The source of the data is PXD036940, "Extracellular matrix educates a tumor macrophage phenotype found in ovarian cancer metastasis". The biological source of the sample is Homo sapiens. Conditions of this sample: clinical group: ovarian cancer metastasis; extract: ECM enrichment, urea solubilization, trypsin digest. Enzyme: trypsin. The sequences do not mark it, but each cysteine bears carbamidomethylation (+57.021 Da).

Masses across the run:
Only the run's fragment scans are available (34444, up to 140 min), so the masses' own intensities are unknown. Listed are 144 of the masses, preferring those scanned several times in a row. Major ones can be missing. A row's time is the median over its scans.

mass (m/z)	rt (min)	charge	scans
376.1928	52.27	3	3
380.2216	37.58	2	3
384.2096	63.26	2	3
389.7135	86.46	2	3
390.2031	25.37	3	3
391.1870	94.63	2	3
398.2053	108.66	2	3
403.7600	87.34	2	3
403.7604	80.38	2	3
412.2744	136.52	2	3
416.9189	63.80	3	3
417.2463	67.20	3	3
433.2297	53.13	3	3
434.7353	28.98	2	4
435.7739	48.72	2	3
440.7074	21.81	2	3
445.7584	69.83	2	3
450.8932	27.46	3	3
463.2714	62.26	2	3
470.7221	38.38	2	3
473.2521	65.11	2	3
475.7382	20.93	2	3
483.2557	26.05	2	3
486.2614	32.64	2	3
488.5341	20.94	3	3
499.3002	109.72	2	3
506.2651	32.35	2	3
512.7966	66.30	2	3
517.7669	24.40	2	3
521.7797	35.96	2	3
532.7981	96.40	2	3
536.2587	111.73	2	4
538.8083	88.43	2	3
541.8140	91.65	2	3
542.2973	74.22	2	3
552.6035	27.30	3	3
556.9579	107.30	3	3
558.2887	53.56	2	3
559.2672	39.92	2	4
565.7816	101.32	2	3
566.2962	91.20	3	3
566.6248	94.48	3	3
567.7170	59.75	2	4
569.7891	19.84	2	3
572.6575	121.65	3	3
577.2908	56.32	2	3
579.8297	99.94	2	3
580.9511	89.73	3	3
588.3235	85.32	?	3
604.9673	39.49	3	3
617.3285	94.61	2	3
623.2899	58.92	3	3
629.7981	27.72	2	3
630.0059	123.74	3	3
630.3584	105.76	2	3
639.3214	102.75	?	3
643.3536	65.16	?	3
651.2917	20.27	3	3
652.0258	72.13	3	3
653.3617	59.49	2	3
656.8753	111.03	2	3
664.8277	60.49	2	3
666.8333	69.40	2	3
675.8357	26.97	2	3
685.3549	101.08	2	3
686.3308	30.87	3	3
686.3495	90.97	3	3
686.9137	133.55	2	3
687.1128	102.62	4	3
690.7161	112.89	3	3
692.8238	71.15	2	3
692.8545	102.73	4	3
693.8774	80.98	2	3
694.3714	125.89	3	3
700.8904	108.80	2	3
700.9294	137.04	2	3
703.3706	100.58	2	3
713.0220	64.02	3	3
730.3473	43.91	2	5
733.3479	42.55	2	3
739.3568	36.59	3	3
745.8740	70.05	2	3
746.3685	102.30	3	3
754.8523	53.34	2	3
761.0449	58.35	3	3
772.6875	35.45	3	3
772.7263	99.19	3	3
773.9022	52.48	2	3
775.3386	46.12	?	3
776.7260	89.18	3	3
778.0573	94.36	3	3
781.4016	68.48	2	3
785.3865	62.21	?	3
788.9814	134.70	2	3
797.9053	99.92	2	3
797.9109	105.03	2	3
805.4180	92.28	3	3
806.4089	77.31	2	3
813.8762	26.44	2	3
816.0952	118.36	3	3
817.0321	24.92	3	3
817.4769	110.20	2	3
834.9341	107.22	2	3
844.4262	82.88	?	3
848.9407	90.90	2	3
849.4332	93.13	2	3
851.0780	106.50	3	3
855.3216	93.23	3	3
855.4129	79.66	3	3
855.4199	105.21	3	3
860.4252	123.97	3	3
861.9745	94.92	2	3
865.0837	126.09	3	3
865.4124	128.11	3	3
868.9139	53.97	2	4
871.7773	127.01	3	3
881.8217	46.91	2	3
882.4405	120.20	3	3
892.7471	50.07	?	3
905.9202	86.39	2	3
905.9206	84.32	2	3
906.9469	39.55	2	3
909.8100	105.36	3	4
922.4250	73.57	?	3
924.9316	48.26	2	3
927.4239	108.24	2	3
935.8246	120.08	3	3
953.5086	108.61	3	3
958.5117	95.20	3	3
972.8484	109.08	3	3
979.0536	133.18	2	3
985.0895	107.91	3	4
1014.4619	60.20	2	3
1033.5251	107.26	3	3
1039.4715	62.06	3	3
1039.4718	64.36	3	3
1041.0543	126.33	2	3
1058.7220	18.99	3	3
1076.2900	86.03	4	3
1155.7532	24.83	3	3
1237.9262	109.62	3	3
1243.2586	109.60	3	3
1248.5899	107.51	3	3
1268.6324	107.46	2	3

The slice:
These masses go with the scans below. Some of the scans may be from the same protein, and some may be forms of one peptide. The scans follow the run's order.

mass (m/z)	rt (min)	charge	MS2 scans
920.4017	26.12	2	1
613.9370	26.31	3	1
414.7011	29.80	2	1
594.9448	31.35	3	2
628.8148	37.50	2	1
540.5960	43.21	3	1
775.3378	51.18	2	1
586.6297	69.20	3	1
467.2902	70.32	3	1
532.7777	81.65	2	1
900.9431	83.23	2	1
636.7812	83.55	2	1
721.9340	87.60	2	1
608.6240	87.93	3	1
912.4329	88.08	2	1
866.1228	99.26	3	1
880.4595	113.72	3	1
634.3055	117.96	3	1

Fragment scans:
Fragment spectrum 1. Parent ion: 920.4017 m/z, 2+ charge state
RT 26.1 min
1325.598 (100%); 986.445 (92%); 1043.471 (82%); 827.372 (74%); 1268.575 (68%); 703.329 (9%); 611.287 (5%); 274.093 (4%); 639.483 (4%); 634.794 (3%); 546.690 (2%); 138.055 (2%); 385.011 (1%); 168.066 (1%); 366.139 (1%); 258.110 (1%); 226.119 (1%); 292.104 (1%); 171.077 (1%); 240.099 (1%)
Peak labels: y(7) 703.33, y(10) +P[Oxidation]P[Oxidation]G 986.45, y(11) +G 1043.47, y(13) +PQ 1268.58, y(13)++ 634.79, y(14) +G 1325.60, y(18)++ 827.37, int P[Oxidation]G 171.08, int PQ 226.12, int P[Oxidation]GS-H2O 240.10, int P[Oxidation]GS 258.11
Hits:
1. GEP[Oxidation]GSAGPQGP[Oxidation]P[Oxidation]GPSGEEGK (35%)
Protein: Collagen alpha-2(I) chain (COL1A2, P08123), if the peptide is right

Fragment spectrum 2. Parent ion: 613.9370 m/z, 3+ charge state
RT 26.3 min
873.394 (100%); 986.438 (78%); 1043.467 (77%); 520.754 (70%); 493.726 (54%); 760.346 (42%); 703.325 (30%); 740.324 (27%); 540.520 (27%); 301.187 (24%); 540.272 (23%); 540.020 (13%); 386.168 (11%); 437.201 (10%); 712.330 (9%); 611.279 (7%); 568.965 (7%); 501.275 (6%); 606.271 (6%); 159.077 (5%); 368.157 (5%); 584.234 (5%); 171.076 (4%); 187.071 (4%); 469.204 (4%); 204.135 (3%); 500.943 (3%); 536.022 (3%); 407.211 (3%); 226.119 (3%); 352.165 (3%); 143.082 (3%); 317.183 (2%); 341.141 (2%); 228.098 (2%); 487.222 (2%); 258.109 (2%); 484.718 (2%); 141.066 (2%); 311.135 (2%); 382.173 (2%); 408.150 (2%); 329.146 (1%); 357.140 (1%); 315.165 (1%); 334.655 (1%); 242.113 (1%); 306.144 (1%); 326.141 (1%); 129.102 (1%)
Peak labels: y(2) +GK 204.14, y(6) 606.27, y(7) +P 703.33, y(7)++ 352.17, y(8) +G 760.35, y(9) +P[Oxidation] 873.39, y(9)++ 437.20, y(10) +P[Oxidation] 986.44, y(10)++ 493.73, y(11) +G 1043.47, b(2) +GE 187.07, b(4) +P[Oxidation]G 357.14, y(1)-H2O 129.10, y(3)-H2O 315.17, y(10)-H2O++ 484.72, a(2) 159.08, a(4) 329.15, int P[Oxidation]G-CO 143.08, int P[Oxidation]G 171.08, int PQ 226.12, int GPS 242.11, int P[Oxidation]GS 258.11, int P[Oxidation]GSAG 386.17
Hits:
1. GEP[Oxidation]GSAGPQGP[Oxidation]P[Oxidation]GPSGEEGK (40%)
Protein: Collagen alpha-2(I) chain (COL1A2, P08123), if the peptide is right

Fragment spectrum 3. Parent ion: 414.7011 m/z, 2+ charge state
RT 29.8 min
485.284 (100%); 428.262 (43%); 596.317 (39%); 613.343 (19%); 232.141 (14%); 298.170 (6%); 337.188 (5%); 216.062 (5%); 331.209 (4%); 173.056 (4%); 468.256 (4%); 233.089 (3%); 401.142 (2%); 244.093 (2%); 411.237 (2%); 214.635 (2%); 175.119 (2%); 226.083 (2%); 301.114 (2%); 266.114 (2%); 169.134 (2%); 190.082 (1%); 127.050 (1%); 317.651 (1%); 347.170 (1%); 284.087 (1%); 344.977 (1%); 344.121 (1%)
Peak labels: y(1) +R 175.12, y(2) +G 232.14, y(3) +V 331.21, y(4) +P 428.26, y(4)++ 214.64, y(5) +G 485.28, y(6) +Q 613.34, b(2) +[Carbamyl]-GD 216.06, b(3) +Q 344.12, b(4) +G 401.14, y(4)-NH3 411.24, y(5)-NH3 468.26, y(6)-NH3 596.32, int DQ 244.09, int DQG 301.11
Hits:
1. [Carbamyl]-GDQGPVGR (90%)
Protein: Collagen alpha-2(I) chain (COL1A2, P08123)

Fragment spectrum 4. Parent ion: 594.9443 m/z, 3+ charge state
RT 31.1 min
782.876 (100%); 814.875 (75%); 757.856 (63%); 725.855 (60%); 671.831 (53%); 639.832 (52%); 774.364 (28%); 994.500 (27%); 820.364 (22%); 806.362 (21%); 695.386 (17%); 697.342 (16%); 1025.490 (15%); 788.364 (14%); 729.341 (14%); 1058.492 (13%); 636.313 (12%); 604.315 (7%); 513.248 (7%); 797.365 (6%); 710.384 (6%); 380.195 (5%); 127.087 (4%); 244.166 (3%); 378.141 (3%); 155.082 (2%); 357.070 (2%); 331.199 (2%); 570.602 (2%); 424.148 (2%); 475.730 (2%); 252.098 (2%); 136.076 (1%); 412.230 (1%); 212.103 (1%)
Peak labels: y(7)++ 380.20, y(10) +P[Oxidation]GE 1058.49, y(12)++ +GR 636.31, y(13)++ +A 671.83, y(14)++ +D 729.34, y(15)++ +G 757.86, y(16)++ +N 814.88, b(2) +GP 155.08, y(4)-CH4SO 412.23, y(7)-CH4SO 695.39, y(10)-CH4SO 994.50, y(12)-CH4SO++ 604.32, y(13)-CH4SO++ 639.83, y(14)-CH4SO++ 697.34, y(15)-CH4SO++ 725.86, y(16)-CH4SO++ 782.88, y(16)-NH3++ 806.36, b(3)-NH3 252.10, b(5)-NH3 424.15, b(9)-H2O 820.36, a(2) 127.09, int PN 212.10
Hits:
1. GPNGDAGRP[Oxidation]GEP[Oxidation]GLM[Oxidation]GPR (30%)
2. GPNGDAGRP[Oxidation]GEP[Oxidation]GLMGP[Oxidation]R (5%)
Localization is not certain.
Protein: Collagen alpha-2(I) chain (COL1A2, P08123), if the peptide is right

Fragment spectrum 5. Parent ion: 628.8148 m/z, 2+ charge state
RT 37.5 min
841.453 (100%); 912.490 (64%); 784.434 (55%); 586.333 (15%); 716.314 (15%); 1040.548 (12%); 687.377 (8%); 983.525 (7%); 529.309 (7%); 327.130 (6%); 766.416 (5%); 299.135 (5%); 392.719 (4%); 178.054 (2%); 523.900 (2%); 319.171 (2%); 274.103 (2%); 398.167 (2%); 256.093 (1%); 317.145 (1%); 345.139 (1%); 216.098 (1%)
Peak labels: y(3) +GSR 319.17, y(5) +PI 529.31, y(6) +G 586.33, y(7) +T 687.38, y(8) +P 784.43, y(8)++ 392.72, y(9) +G 841.45, y(10) +A 912.49, y(11) +A 983.53, y(12) +G 1040.55, b(3) +ESG 274.10, b(4) +A 345.14, y(8)-H2O 766.42, b(3)-H2O 256.09, b(4)-H2O 327.13, b(5)-H2O 398.17, a(4) 317.15, int SGA 216.10
Hits:
1. ESGAAGPTGPIGSR (99%)
Protein: Collagen alpha-2(I) chain (COL1A2, P08123)

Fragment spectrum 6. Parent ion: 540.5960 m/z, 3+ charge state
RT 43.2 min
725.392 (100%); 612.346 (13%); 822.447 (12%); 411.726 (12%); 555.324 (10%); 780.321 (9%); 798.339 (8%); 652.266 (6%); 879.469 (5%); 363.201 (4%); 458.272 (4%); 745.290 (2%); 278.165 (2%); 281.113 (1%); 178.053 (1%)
Peak labels: y(4) 458.27, y(5) +P 555.32, y(5)++ 278.17, y(6) +G 612.35, y(7) +P[Oxidation] 725.39, y(7)++ 363.20, y(8) +P 822.45, y(8)++ 411.73, y(9) +G 879.47, b(10) 798.34, b(8)-H2O 652.27, b(10)-H2O 780.32
Hits:
1. GPNGEAGSAGPP[Oxidation]GPP[Oxidation]GLR (40%)
Protein: Collagen alpha-2(I) chain (COL1A2, P08123), if the peptide is right

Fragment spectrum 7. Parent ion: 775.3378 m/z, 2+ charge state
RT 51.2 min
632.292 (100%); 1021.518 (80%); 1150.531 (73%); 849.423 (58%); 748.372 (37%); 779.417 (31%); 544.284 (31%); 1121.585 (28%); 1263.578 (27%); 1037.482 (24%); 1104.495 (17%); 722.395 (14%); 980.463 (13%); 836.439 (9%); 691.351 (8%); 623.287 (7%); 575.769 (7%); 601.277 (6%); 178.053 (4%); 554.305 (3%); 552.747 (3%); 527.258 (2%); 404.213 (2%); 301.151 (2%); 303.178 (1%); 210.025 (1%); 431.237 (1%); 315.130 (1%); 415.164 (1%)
Peak labels: y(3) +AGR 303.18, y(5) +GA 431.24, y(6) +P[Oxidation] 544.28, y(7) +F 691.35, y(8) +G 748.37, y(9) +T 849.42, y(10) +M 980.46, y(11) +G 1037.48, y(12) +P[Oxidation] 1150.53, y(12)++ 575.77, y(13) +P[Oxidation] 1263.58, y(13)++ 632.29, y(6)-NH3 527.26, y(13)-H2O++ 623.29, int P[Oxidation]P[Oxidation]GM 415.16
Hits:
1. GDGGP[Oxidation]P[Oxidation]GMTGFP[Oxidation]GAAGR (90%)
Protein: Collagen alpha-2(I) chain (COL1A2, P08123)

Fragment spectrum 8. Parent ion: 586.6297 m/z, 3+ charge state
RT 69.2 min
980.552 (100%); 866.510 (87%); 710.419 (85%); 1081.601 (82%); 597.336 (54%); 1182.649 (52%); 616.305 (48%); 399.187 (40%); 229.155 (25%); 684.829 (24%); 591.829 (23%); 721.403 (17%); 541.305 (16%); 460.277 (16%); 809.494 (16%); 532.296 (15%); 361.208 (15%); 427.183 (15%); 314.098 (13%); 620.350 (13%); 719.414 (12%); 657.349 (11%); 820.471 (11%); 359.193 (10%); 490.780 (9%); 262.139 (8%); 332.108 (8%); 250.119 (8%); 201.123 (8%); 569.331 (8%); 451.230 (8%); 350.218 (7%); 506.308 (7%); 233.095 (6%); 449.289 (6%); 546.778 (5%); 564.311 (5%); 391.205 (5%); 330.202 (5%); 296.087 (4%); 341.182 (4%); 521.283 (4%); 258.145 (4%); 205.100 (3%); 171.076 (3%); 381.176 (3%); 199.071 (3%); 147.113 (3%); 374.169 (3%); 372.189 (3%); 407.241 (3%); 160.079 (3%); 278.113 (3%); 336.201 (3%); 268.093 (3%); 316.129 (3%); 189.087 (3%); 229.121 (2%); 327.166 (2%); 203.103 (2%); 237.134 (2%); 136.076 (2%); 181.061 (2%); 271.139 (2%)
Peak labels: y(1) +K 147.11, y(2) +D 262.14, y(3) +V 361.21, y(4) +V 460.28, y(5) +H 597.34, y(6) +I 710.42, y(7) +V 809.49, y(8) +G 866.51, y(9) +N 980.55, y(9)++ 490.78, y(10) +T 1081.60, y(10)++ 541.31, y(11) +T 1182.65, y(11)++ 591.83, y(12)++ +M 657.35, b(3) +ESD 332.11, y(10)-H2O++ 532.30, b(2)-H2O 199.07, b(3)-H2O 314.10, b(4)-H2O 427.18, a(2) 189.09, int TT 203.10, int MT-CO 205.10, int MT 233.10, int HV 237.13, int NGV 271.14, int HVV 336.20, int VIH 350.22, int TNGV 372.19, int TTNG 374.17, int GVIH 407.24, int VIHV 449.29, int HVVD 451.23
Hits:
1. ESDIMTTNGVIHVVDK (99%)
Protein: Periostin (POSTN, Q15063)

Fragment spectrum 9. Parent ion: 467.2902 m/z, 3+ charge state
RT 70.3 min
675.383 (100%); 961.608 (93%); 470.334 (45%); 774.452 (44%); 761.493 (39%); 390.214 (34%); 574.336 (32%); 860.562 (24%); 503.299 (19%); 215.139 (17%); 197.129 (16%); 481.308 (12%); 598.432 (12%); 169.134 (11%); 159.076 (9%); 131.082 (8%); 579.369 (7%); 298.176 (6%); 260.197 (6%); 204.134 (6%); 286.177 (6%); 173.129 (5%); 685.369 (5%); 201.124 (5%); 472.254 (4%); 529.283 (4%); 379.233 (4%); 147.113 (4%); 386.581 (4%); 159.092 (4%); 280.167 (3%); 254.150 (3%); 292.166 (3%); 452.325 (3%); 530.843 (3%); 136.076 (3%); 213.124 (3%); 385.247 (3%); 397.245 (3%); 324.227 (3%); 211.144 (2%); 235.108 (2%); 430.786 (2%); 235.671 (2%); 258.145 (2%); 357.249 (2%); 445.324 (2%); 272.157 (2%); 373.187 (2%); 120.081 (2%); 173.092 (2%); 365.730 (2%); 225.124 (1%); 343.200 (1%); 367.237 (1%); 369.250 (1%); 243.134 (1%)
Peak labels: y(1) +K 147.11, y(2) +I 260.20, y(4) +PI 470.33, y(4)++ 235.67, y(5) +K 598.43, y(6) +Y 761.49, y(7) +V 860.56, y(7)++ 430.79, y(8) +T 961.61, y(8)++ 481.31, y(9)++ +V 530.84, y(10)++ +P 579.37, y(10)+++ 386.58, b(2) +EI 243.13, y(4)-H2O 452.33, b(2)-H2O 225.12, a(2) 215.14, int PV-CO 169.13, int VT-CO 173.13, int PV 197.13, int VT 201.12, int IP 211.14, int PVT-H2O 280.17, int YK 292.17, int PVT 298.18, int PII 324.23, int PVTV 397.25, Imm-Y 136.08
Hits:
1. EIPVTVYKPIIK (99%)
Protein: a variant or close relative of Periostin (POSTN, Q15063)

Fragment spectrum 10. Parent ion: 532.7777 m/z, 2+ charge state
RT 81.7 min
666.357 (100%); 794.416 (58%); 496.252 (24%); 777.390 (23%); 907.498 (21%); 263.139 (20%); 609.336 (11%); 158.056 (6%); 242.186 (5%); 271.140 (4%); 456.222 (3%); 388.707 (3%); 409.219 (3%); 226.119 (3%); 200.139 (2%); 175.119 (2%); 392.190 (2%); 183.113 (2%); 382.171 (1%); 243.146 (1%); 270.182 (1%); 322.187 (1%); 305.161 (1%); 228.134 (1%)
Peak labels: y(1) +R 175.12, y(2) +F 322.19, y(3) +S 409.22, y(4) +S 496.25, y(5) +I 609.34, y(6) +G 666.36, y(7) +Q 794.42, y(8) +L 907.50, b(1) +[Carbamyl]-N 158.06, b(2) +L 271.14, b(4) +QG 456.22, y(2)-NH3 305.16, y(3)-NH3 392.19, y(7)-NH3 777.39, y(7)-H2O++ 388.71, b(3)-NH3 382.17, a(2) 243.15
Hits:
1. [Carbamyl]-NLQGISSFR (90%)
Protein: Collagen alpha-2(VI) chain (COL6A2, P12110)

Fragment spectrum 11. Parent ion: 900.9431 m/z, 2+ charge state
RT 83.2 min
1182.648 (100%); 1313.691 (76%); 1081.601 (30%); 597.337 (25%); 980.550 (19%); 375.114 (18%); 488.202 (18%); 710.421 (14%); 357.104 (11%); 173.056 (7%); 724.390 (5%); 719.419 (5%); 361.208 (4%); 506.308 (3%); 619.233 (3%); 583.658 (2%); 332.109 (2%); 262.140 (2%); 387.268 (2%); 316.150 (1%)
Compared with scan 8, this peptide measures about 43.00 Da heavier. Recurring here: scan 8's y(2), y(3), y(5), y(6), y(9), y(10) and y(11). Moved by the same mass: that scan's b(3) to 375.11.
Peak labels: y(2) +DK 262.14, y(3) +V 361.21, y(5) +HV 597.34, y(6) +I 710.42, y(9) +NGV 980.55, y(10) +T 1081.60, y(11) +T 1182.65, y(12) +M 1313.69, b(1) +[Carbamyl]-E 173.06, b(3) +SD 375.11, b(4) +I 488.20, b(5) +M 619.23, b(3)-H2O 357.10, int SDI 316.15
Hits:
1. [Carbamyl]-ESDIMTTNGVIHVVDK (85%)
Protein: Periostin (POSTN, Q15063)

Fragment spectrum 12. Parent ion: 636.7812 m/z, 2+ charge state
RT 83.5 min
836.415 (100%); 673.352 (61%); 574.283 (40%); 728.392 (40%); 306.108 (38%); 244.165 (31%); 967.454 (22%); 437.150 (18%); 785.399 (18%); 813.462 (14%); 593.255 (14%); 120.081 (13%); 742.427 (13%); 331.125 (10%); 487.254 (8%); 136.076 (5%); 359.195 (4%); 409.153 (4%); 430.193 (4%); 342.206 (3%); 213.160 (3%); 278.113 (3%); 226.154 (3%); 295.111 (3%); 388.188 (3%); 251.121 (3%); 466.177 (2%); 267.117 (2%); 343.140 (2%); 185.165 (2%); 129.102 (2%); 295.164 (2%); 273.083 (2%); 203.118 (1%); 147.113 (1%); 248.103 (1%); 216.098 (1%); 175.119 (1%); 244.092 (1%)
Peak labels: y(1) +K 147.11, y(2) +P 244.17, y(3) +D 359.20, y(4) +Q 487.25, y(5) +S 574.28, y(6) +V 673.35, y(7) +Y 836.42, y(8) +M 967.45, b(2) +[Carbamyl]-DF 306.11, b(3) +M 437.15, y(1)-H2O 129.10, y(2)-H2O 226.15, a(2) 278.11, a(3) 409.15, int SQ 216.10, int QD 244.09, int MY-CO 267.12, int MY 295.11, int SQD 331.13, int VSQD 430.19, Imm-F 120.08, Imm-Y 136.08
Hits:
1. [Carbamyl]-DFMYVSQDPK (80%)
Protein: Trifunctional enzyme subunit beta, mitochondrial (HADHB, P55084), if the peptide is right

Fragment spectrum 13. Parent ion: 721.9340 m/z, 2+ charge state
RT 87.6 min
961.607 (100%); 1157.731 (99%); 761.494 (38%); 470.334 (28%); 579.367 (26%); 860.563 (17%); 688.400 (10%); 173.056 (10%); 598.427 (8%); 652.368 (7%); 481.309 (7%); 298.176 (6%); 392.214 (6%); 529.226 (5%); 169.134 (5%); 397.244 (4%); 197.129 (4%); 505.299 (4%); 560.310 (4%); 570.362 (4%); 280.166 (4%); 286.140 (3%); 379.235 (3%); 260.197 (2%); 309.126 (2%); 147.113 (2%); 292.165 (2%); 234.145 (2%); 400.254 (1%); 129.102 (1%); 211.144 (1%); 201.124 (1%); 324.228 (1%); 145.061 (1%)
Relative to scan 9, this peptide measures about 43.00 Da heavier. The peaks in common include that scan's y(2), y(4), y(5), y(6), y(7), y(8), y(8)++ and y(10)++. Moved by the same mass: scan 9's b(2) to 286.14.
Peak labels: y(1) +K 147.11, y(2) +I 260.20, y(4) +PI 470.33, y(5) +K 598.43, y(6) +Y 761.49, y(7) +V 860.56, y(8) +T 961.61, y(8)++ 481.31, y(10) +PV 1157.73, y(10)++ 579.37, b(1) +[Carbamyl]-E 173.06, b(2) +I 286.14, y(1)-H2O 129.10, y(10)-H2O++ 570.36, a(1) 145.06, int PV-CO 169.13, int PV 197.13, int VT 201.12, int IP 211.14, int PVT-H2O 280.17, int YK 292.17, int PVT 298.18, int PII 324.23, int PVTV 397.24, int PVTVY 560.31, int PVTVYK 688.40
Hits:
1. [Carbamyl]-EIPVTVYKPIIK (90%)
Protein: a variant or close relative of Periostin (POSTN, Q15063)

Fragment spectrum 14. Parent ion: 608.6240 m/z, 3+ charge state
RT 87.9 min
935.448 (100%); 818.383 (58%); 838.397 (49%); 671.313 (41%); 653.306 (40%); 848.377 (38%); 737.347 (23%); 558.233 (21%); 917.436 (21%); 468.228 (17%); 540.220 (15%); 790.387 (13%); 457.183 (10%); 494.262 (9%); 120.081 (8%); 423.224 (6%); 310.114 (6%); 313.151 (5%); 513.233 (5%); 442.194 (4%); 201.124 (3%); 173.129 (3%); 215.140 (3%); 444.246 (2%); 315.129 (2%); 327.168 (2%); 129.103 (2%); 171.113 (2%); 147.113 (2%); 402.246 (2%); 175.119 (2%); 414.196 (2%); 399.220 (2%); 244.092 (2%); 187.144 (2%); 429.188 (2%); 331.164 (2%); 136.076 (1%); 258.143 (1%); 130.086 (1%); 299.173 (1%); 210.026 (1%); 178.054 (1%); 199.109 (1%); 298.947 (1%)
Peak labels: y(1) +K 147.11, y(3) +FE 423.22, y(4) +A 494.26, y(6) +NE 737.35, y(7) +T 838.40, y(8) +P 935.45, y(8)++ 468.23, b(3) +DGH 310.11, b(4) +F 457.18, b(5) +T 558.23, b(6) +L 671.31, b(7) +F 818.38, y(1)-H2O 129.10, y(1)-NH3 130.09, y(2)-H2O 258.14, y(8)-H2O 917.44, b(5)-H2O 540.22, b(6)-H2O 653.31, a(4) 429.19, a(7) 790.39, int PT-CO 171.11, int TL-CO 187.14, int PT 199.11, int TL 215.14, int NE 244.09, int PTN 313.15, int NEA 315.13, int PTNE 442.19, int PTNEA 513.23, Imm-F 120.08
Hits:
1. DGHFTLFAPTNEAFEK (99%)
Protein: Periostin (POSTN, Q15063)

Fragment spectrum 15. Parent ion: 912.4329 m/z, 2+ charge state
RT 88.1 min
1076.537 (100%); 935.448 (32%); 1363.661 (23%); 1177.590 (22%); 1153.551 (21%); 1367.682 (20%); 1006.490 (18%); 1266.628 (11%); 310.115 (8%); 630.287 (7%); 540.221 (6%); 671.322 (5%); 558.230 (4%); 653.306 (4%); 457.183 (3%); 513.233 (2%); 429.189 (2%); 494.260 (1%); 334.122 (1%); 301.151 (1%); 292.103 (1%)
Same neutral mass as scan 14, in a different charge state and at about the same time. The peaks in common include scan 14's b(3), b(4), b(5), y(4) and y(8).
Peak labels: y(4) 494.26, y(8) 935.45, y(9) +A 1006.49, y(10) +F 1153.55, y(11) +L 1266.63, y(12) +T 1367.68, b(3) +DGH 310.12, b(4) +F 457.18, b(5) +T 558.23, b(3)-H2O 292.10, b(5)-H2O 540.22, b(6)-H2O 653.31, a(4) 429.19, int PTNEA 513.23
Hits:
1. DGHFTLFAPTNEAFEK (90%)
Protein: Periostin (POSTN, Q15063)

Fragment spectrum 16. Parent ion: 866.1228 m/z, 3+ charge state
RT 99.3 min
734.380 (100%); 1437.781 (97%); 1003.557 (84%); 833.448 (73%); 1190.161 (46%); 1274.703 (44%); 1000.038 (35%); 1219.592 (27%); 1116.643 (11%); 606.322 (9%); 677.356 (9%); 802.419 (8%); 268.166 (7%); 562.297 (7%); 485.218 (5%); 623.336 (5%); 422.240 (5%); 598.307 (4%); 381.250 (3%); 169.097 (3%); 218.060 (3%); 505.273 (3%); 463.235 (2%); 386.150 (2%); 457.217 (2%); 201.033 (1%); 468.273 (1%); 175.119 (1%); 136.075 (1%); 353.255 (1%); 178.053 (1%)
Peak labels: y(1) +R 175.12, y(4) +TTQ 505.27, y(5) +T 606.32, y(6) +A 677.36, y(7) +G 734.38, y(8) +V 833.45, y(10) +GI 1003.56, y(11) +L 1116.64, y(13) +GT 1274.70, y(14) +Y 1437.78, y(19)++ 1000.04, y(23)++ 1190.16, b(2) +GC 218.06, b(4) +PA 386.15, b(5) +V 485.22, b(6) +L 598.31, int PA 169.10, int PAV 268.17, int PAVL 381.25, int HVYG 457.22, int PIDHV 562.30, Imm-Y 136.08
Hits:
1. GCPAVLPIDHVYGTLGIVGATTTQR (99%)
Protein: Periostin (POSTN, Q15063)

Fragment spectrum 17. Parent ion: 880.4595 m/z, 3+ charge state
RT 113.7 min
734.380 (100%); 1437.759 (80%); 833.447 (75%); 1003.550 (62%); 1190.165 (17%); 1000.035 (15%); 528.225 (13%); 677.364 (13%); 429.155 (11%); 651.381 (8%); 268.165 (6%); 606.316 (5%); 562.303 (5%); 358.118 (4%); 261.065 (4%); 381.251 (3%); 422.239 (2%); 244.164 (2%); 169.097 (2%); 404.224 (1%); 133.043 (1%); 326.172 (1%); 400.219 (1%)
Relative to scan 16, this peptide measures about 43.01 Da heavier. Shared peaks include scan 16's y(5), y(6), y(7), y(8), y(10), y(14), y(19)++ and y(23)++. Moved by the same mass: scan 16's b(2) to 261.07, b(4) to 429.16, b(5) to 528.23.
Peak labels: y(3) +TQR 404.22, y(5) +TT 606.32, y(6) +A 677.36, y(7) +G 734.38, y(8) +V 833.45, y(10) +GI 1003.55, y(14) 1437.76, y(19)++ 1000.04, y(23)++ 1190.17, b(2) +[Carbamyl]-GC 261.07, b(3) +P 358.12, b(4) +A 429.16, b(5) +V 528.23, int PA 169.10, int PAV 268.17, int PID 326.17, int PAVL 381.25, Imm-C(cam) 133.04
Hits:
1. [Carbamyl]-GCPAVLPIDHVYGTLGIVGATTTQR (90%)
Protein: Periostin (POSTN, Q15063)

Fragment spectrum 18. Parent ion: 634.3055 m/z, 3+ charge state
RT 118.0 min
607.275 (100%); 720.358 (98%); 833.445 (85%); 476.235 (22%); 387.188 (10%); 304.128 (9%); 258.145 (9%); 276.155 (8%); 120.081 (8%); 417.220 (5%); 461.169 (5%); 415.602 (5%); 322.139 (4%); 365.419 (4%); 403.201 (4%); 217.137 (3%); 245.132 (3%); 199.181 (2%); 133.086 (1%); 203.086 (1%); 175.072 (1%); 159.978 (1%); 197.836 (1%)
Peak labels: y(2) +EK 276.16, y(4) +AE 476.24, y(5) +M 607.28, y(6) +I 720.36, y(7) +L 833.45, y(7)++ 417.22, b(2) +SS 175.07, b(3) +F 322.14, y(2)-H2O 258.15, y(3)-H2O 387.19, b(3)-H2O 304.13, int AM 203.09, int ML-CO 217.14, int ML 245.13, int SAML 403.20, int MAEE 461.17, Imm-F 120.08
Hits:
1. SSFLTDGASAMLIMAEEK (90%)
Protein: Trifunctional enzyme subunit beta, mitochondrial (HADHB, P55084)

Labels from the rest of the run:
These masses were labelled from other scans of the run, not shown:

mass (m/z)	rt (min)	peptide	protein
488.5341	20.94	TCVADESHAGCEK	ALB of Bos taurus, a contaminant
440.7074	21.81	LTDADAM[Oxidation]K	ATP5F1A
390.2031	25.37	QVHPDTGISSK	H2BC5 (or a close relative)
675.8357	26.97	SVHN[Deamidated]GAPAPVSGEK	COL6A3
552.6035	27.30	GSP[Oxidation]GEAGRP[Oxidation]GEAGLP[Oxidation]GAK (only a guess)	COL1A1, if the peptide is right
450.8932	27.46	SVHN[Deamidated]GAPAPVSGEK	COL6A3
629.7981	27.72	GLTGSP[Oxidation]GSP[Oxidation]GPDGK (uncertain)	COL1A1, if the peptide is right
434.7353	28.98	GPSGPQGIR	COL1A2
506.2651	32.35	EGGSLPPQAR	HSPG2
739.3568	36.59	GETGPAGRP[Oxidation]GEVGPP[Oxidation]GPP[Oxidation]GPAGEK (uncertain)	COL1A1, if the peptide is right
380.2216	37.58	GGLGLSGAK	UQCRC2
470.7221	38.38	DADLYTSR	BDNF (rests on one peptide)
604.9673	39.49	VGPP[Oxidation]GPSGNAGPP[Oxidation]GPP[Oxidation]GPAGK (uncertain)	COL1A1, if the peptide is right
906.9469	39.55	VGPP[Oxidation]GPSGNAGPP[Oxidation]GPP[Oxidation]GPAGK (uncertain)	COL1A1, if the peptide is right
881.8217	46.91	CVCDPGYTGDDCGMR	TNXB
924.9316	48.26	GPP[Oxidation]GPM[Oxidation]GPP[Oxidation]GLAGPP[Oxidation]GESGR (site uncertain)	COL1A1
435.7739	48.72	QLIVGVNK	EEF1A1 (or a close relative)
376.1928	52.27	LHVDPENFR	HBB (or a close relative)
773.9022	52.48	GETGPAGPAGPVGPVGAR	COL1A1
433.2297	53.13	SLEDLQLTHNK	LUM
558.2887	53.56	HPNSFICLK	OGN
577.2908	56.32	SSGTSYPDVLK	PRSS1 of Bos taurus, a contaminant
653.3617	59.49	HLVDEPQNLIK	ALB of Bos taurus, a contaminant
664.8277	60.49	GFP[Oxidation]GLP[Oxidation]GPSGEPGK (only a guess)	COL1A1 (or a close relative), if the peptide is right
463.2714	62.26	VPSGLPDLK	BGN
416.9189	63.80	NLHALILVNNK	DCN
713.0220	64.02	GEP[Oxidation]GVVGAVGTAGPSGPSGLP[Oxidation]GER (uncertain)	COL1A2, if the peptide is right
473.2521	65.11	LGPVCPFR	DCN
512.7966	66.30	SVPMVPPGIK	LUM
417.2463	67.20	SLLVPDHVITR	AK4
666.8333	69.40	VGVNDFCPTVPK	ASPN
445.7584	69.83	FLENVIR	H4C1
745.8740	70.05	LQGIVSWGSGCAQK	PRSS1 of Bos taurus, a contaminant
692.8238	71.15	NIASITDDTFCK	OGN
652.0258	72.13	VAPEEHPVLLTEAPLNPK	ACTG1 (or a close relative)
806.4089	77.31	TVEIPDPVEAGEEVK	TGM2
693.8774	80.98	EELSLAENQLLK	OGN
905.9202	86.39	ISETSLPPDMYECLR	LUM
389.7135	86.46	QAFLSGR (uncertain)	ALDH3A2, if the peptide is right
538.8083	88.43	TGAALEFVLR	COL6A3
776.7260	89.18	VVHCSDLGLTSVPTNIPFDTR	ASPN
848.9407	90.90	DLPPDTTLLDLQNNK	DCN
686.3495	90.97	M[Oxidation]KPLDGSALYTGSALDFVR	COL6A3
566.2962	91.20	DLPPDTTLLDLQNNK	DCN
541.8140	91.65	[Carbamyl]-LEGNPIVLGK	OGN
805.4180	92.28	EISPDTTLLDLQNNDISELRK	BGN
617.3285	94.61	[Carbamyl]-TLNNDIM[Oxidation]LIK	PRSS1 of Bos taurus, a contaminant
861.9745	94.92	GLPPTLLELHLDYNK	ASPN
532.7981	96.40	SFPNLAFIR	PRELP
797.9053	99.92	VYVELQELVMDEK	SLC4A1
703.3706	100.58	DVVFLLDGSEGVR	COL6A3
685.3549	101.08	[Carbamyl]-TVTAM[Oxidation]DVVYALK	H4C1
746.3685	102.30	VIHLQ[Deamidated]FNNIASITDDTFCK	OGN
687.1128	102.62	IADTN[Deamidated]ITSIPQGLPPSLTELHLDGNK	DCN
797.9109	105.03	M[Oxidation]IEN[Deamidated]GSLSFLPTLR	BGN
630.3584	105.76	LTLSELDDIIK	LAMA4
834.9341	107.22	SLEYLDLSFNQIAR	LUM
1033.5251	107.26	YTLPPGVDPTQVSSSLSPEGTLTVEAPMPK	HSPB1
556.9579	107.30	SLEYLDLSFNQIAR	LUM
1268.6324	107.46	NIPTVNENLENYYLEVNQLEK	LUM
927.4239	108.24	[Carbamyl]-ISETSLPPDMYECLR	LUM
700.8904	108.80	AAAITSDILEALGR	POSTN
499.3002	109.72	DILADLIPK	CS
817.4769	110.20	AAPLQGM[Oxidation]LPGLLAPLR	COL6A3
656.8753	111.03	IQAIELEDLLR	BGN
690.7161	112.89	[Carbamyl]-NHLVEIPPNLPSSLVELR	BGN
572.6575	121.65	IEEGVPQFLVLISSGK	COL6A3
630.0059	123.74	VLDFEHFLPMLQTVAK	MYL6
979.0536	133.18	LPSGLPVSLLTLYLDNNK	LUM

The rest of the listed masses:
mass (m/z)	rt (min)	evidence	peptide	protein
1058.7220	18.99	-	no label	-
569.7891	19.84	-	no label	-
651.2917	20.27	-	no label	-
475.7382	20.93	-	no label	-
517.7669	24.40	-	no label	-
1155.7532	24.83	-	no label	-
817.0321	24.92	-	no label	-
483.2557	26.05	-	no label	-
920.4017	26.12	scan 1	GEP[Oxidation]GSAGPQGP[Oxidation]P[Oxidation]GPSGEEGK (only a guess)	COL1A2, if the peptide is right
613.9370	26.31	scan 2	GEP[Oxidation]GSAGPQGP[Oxidation]P[Oxidation]GPSGEEGK (only a guess)	COL1A2, if the peptide is right
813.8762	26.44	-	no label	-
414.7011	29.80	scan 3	[Carbamyl]-GDQGPVGR	COL1A2
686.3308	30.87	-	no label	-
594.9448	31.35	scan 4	GPNGDAGRP[Oxidation]GEP[Oxidation]GLM[Oxidation]GPR (only a guess)	COL1A2, if the peptide is right
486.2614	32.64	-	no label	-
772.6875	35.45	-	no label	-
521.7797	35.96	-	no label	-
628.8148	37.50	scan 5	ESGAAGPTGPIGSR	COL1A2
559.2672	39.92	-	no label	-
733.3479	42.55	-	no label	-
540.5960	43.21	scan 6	GPNGEAGSAGPP[Oxidation]GPP[Oxidation]GLR (only a guess)	COL1A2, if the peptide is right
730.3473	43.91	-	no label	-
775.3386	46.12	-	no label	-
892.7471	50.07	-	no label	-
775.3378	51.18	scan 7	GDGGP[Oxidation]P[Oxidation]GMTGFP[Oxidation]GAAGR	COL1A2
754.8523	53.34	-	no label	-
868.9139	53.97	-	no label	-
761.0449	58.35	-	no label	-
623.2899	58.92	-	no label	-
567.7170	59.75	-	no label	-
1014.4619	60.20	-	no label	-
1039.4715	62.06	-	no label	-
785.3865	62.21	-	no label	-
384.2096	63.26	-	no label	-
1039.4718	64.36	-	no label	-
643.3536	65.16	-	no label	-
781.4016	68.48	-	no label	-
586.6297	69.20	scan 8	ESDIMTTNGVIHVVDK	POSTN
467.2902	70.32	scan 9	EIPVTVYKPIIK	a variant or close relative of POSTN
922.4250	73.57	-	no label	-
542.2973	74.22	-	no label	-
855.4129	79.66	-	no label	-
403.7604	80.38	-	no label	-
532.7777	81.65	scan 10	[Carbamyl]-NLQGISSFR	COL6A2
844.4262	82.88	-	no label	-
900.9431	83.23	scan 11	[Carbamyl]-ESDIMTTNGVIHVVDK	POSTN
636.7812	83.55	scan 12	[Carbamyl]-DFMYVSQDPK (uncertain)	HADHB, if the peptide is right
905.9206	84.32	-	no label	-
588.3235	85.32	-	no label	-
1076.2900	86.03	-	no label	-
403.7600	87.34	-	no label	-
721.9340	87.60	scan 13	[Carbamyl]-EIPVTVYKPIIK	a variant or close relative of POSTN
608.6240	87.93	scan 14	DGHFTLFAPTNEAFEK	POSTN
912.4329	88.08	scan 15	DGHFTLFAPTNEAFEK	POSTN
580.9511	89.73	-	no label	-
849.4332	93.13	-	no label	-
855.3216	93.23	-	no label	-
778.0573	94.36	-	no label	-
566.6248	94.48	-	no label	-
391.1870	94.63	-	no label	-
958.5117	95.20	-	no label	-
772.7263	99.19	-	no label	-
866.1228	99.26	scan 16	GCPAVLPIDHVYGTLGIVGATTTQR	POSTN
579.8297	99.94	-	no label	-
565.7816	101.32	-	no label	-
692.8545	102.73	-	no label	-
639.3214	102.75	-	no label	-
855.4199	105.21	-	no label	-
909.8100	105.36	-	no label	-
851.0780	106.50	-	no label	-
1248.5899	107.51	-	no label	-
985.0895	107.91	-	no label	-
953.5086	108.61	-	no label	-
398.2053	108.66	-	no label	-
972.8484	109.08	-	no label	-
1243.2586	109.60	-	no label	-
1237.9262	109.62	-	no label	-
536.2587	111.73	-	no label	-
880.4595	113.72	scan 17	[Carbamyl]-GCPAVLPIDHVYGTLGIVGATTTQR	POSTN
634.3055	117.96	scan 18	SSFLTDGASAMLIMAEEK	HADHB
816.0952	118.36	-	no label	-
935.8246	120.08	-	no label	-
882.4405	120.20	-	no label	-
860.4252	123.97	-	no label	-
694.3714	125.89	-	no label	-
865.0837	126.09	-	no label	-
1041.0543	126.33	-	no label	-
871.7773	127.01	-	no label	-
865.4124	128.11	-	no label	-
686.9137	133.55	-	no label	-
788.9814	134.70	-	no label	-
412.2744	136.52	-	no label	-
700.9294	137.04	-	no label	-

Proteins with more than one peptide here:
- Scans 3, 5 and 7: 3 peptides of Collagen alpha-2(I) chain (COL1A2, P08123). These scans cover residues 596-609, 778-794 and 823-830 of its 1366 residues. Scans 1, 2, 4 and 6 may belong here too.
- Scans 8, 9, 11, 13, 14, 15, 16 and 17: 4 peptides of Periostin (POSTN, Q15063) or of its close relatives.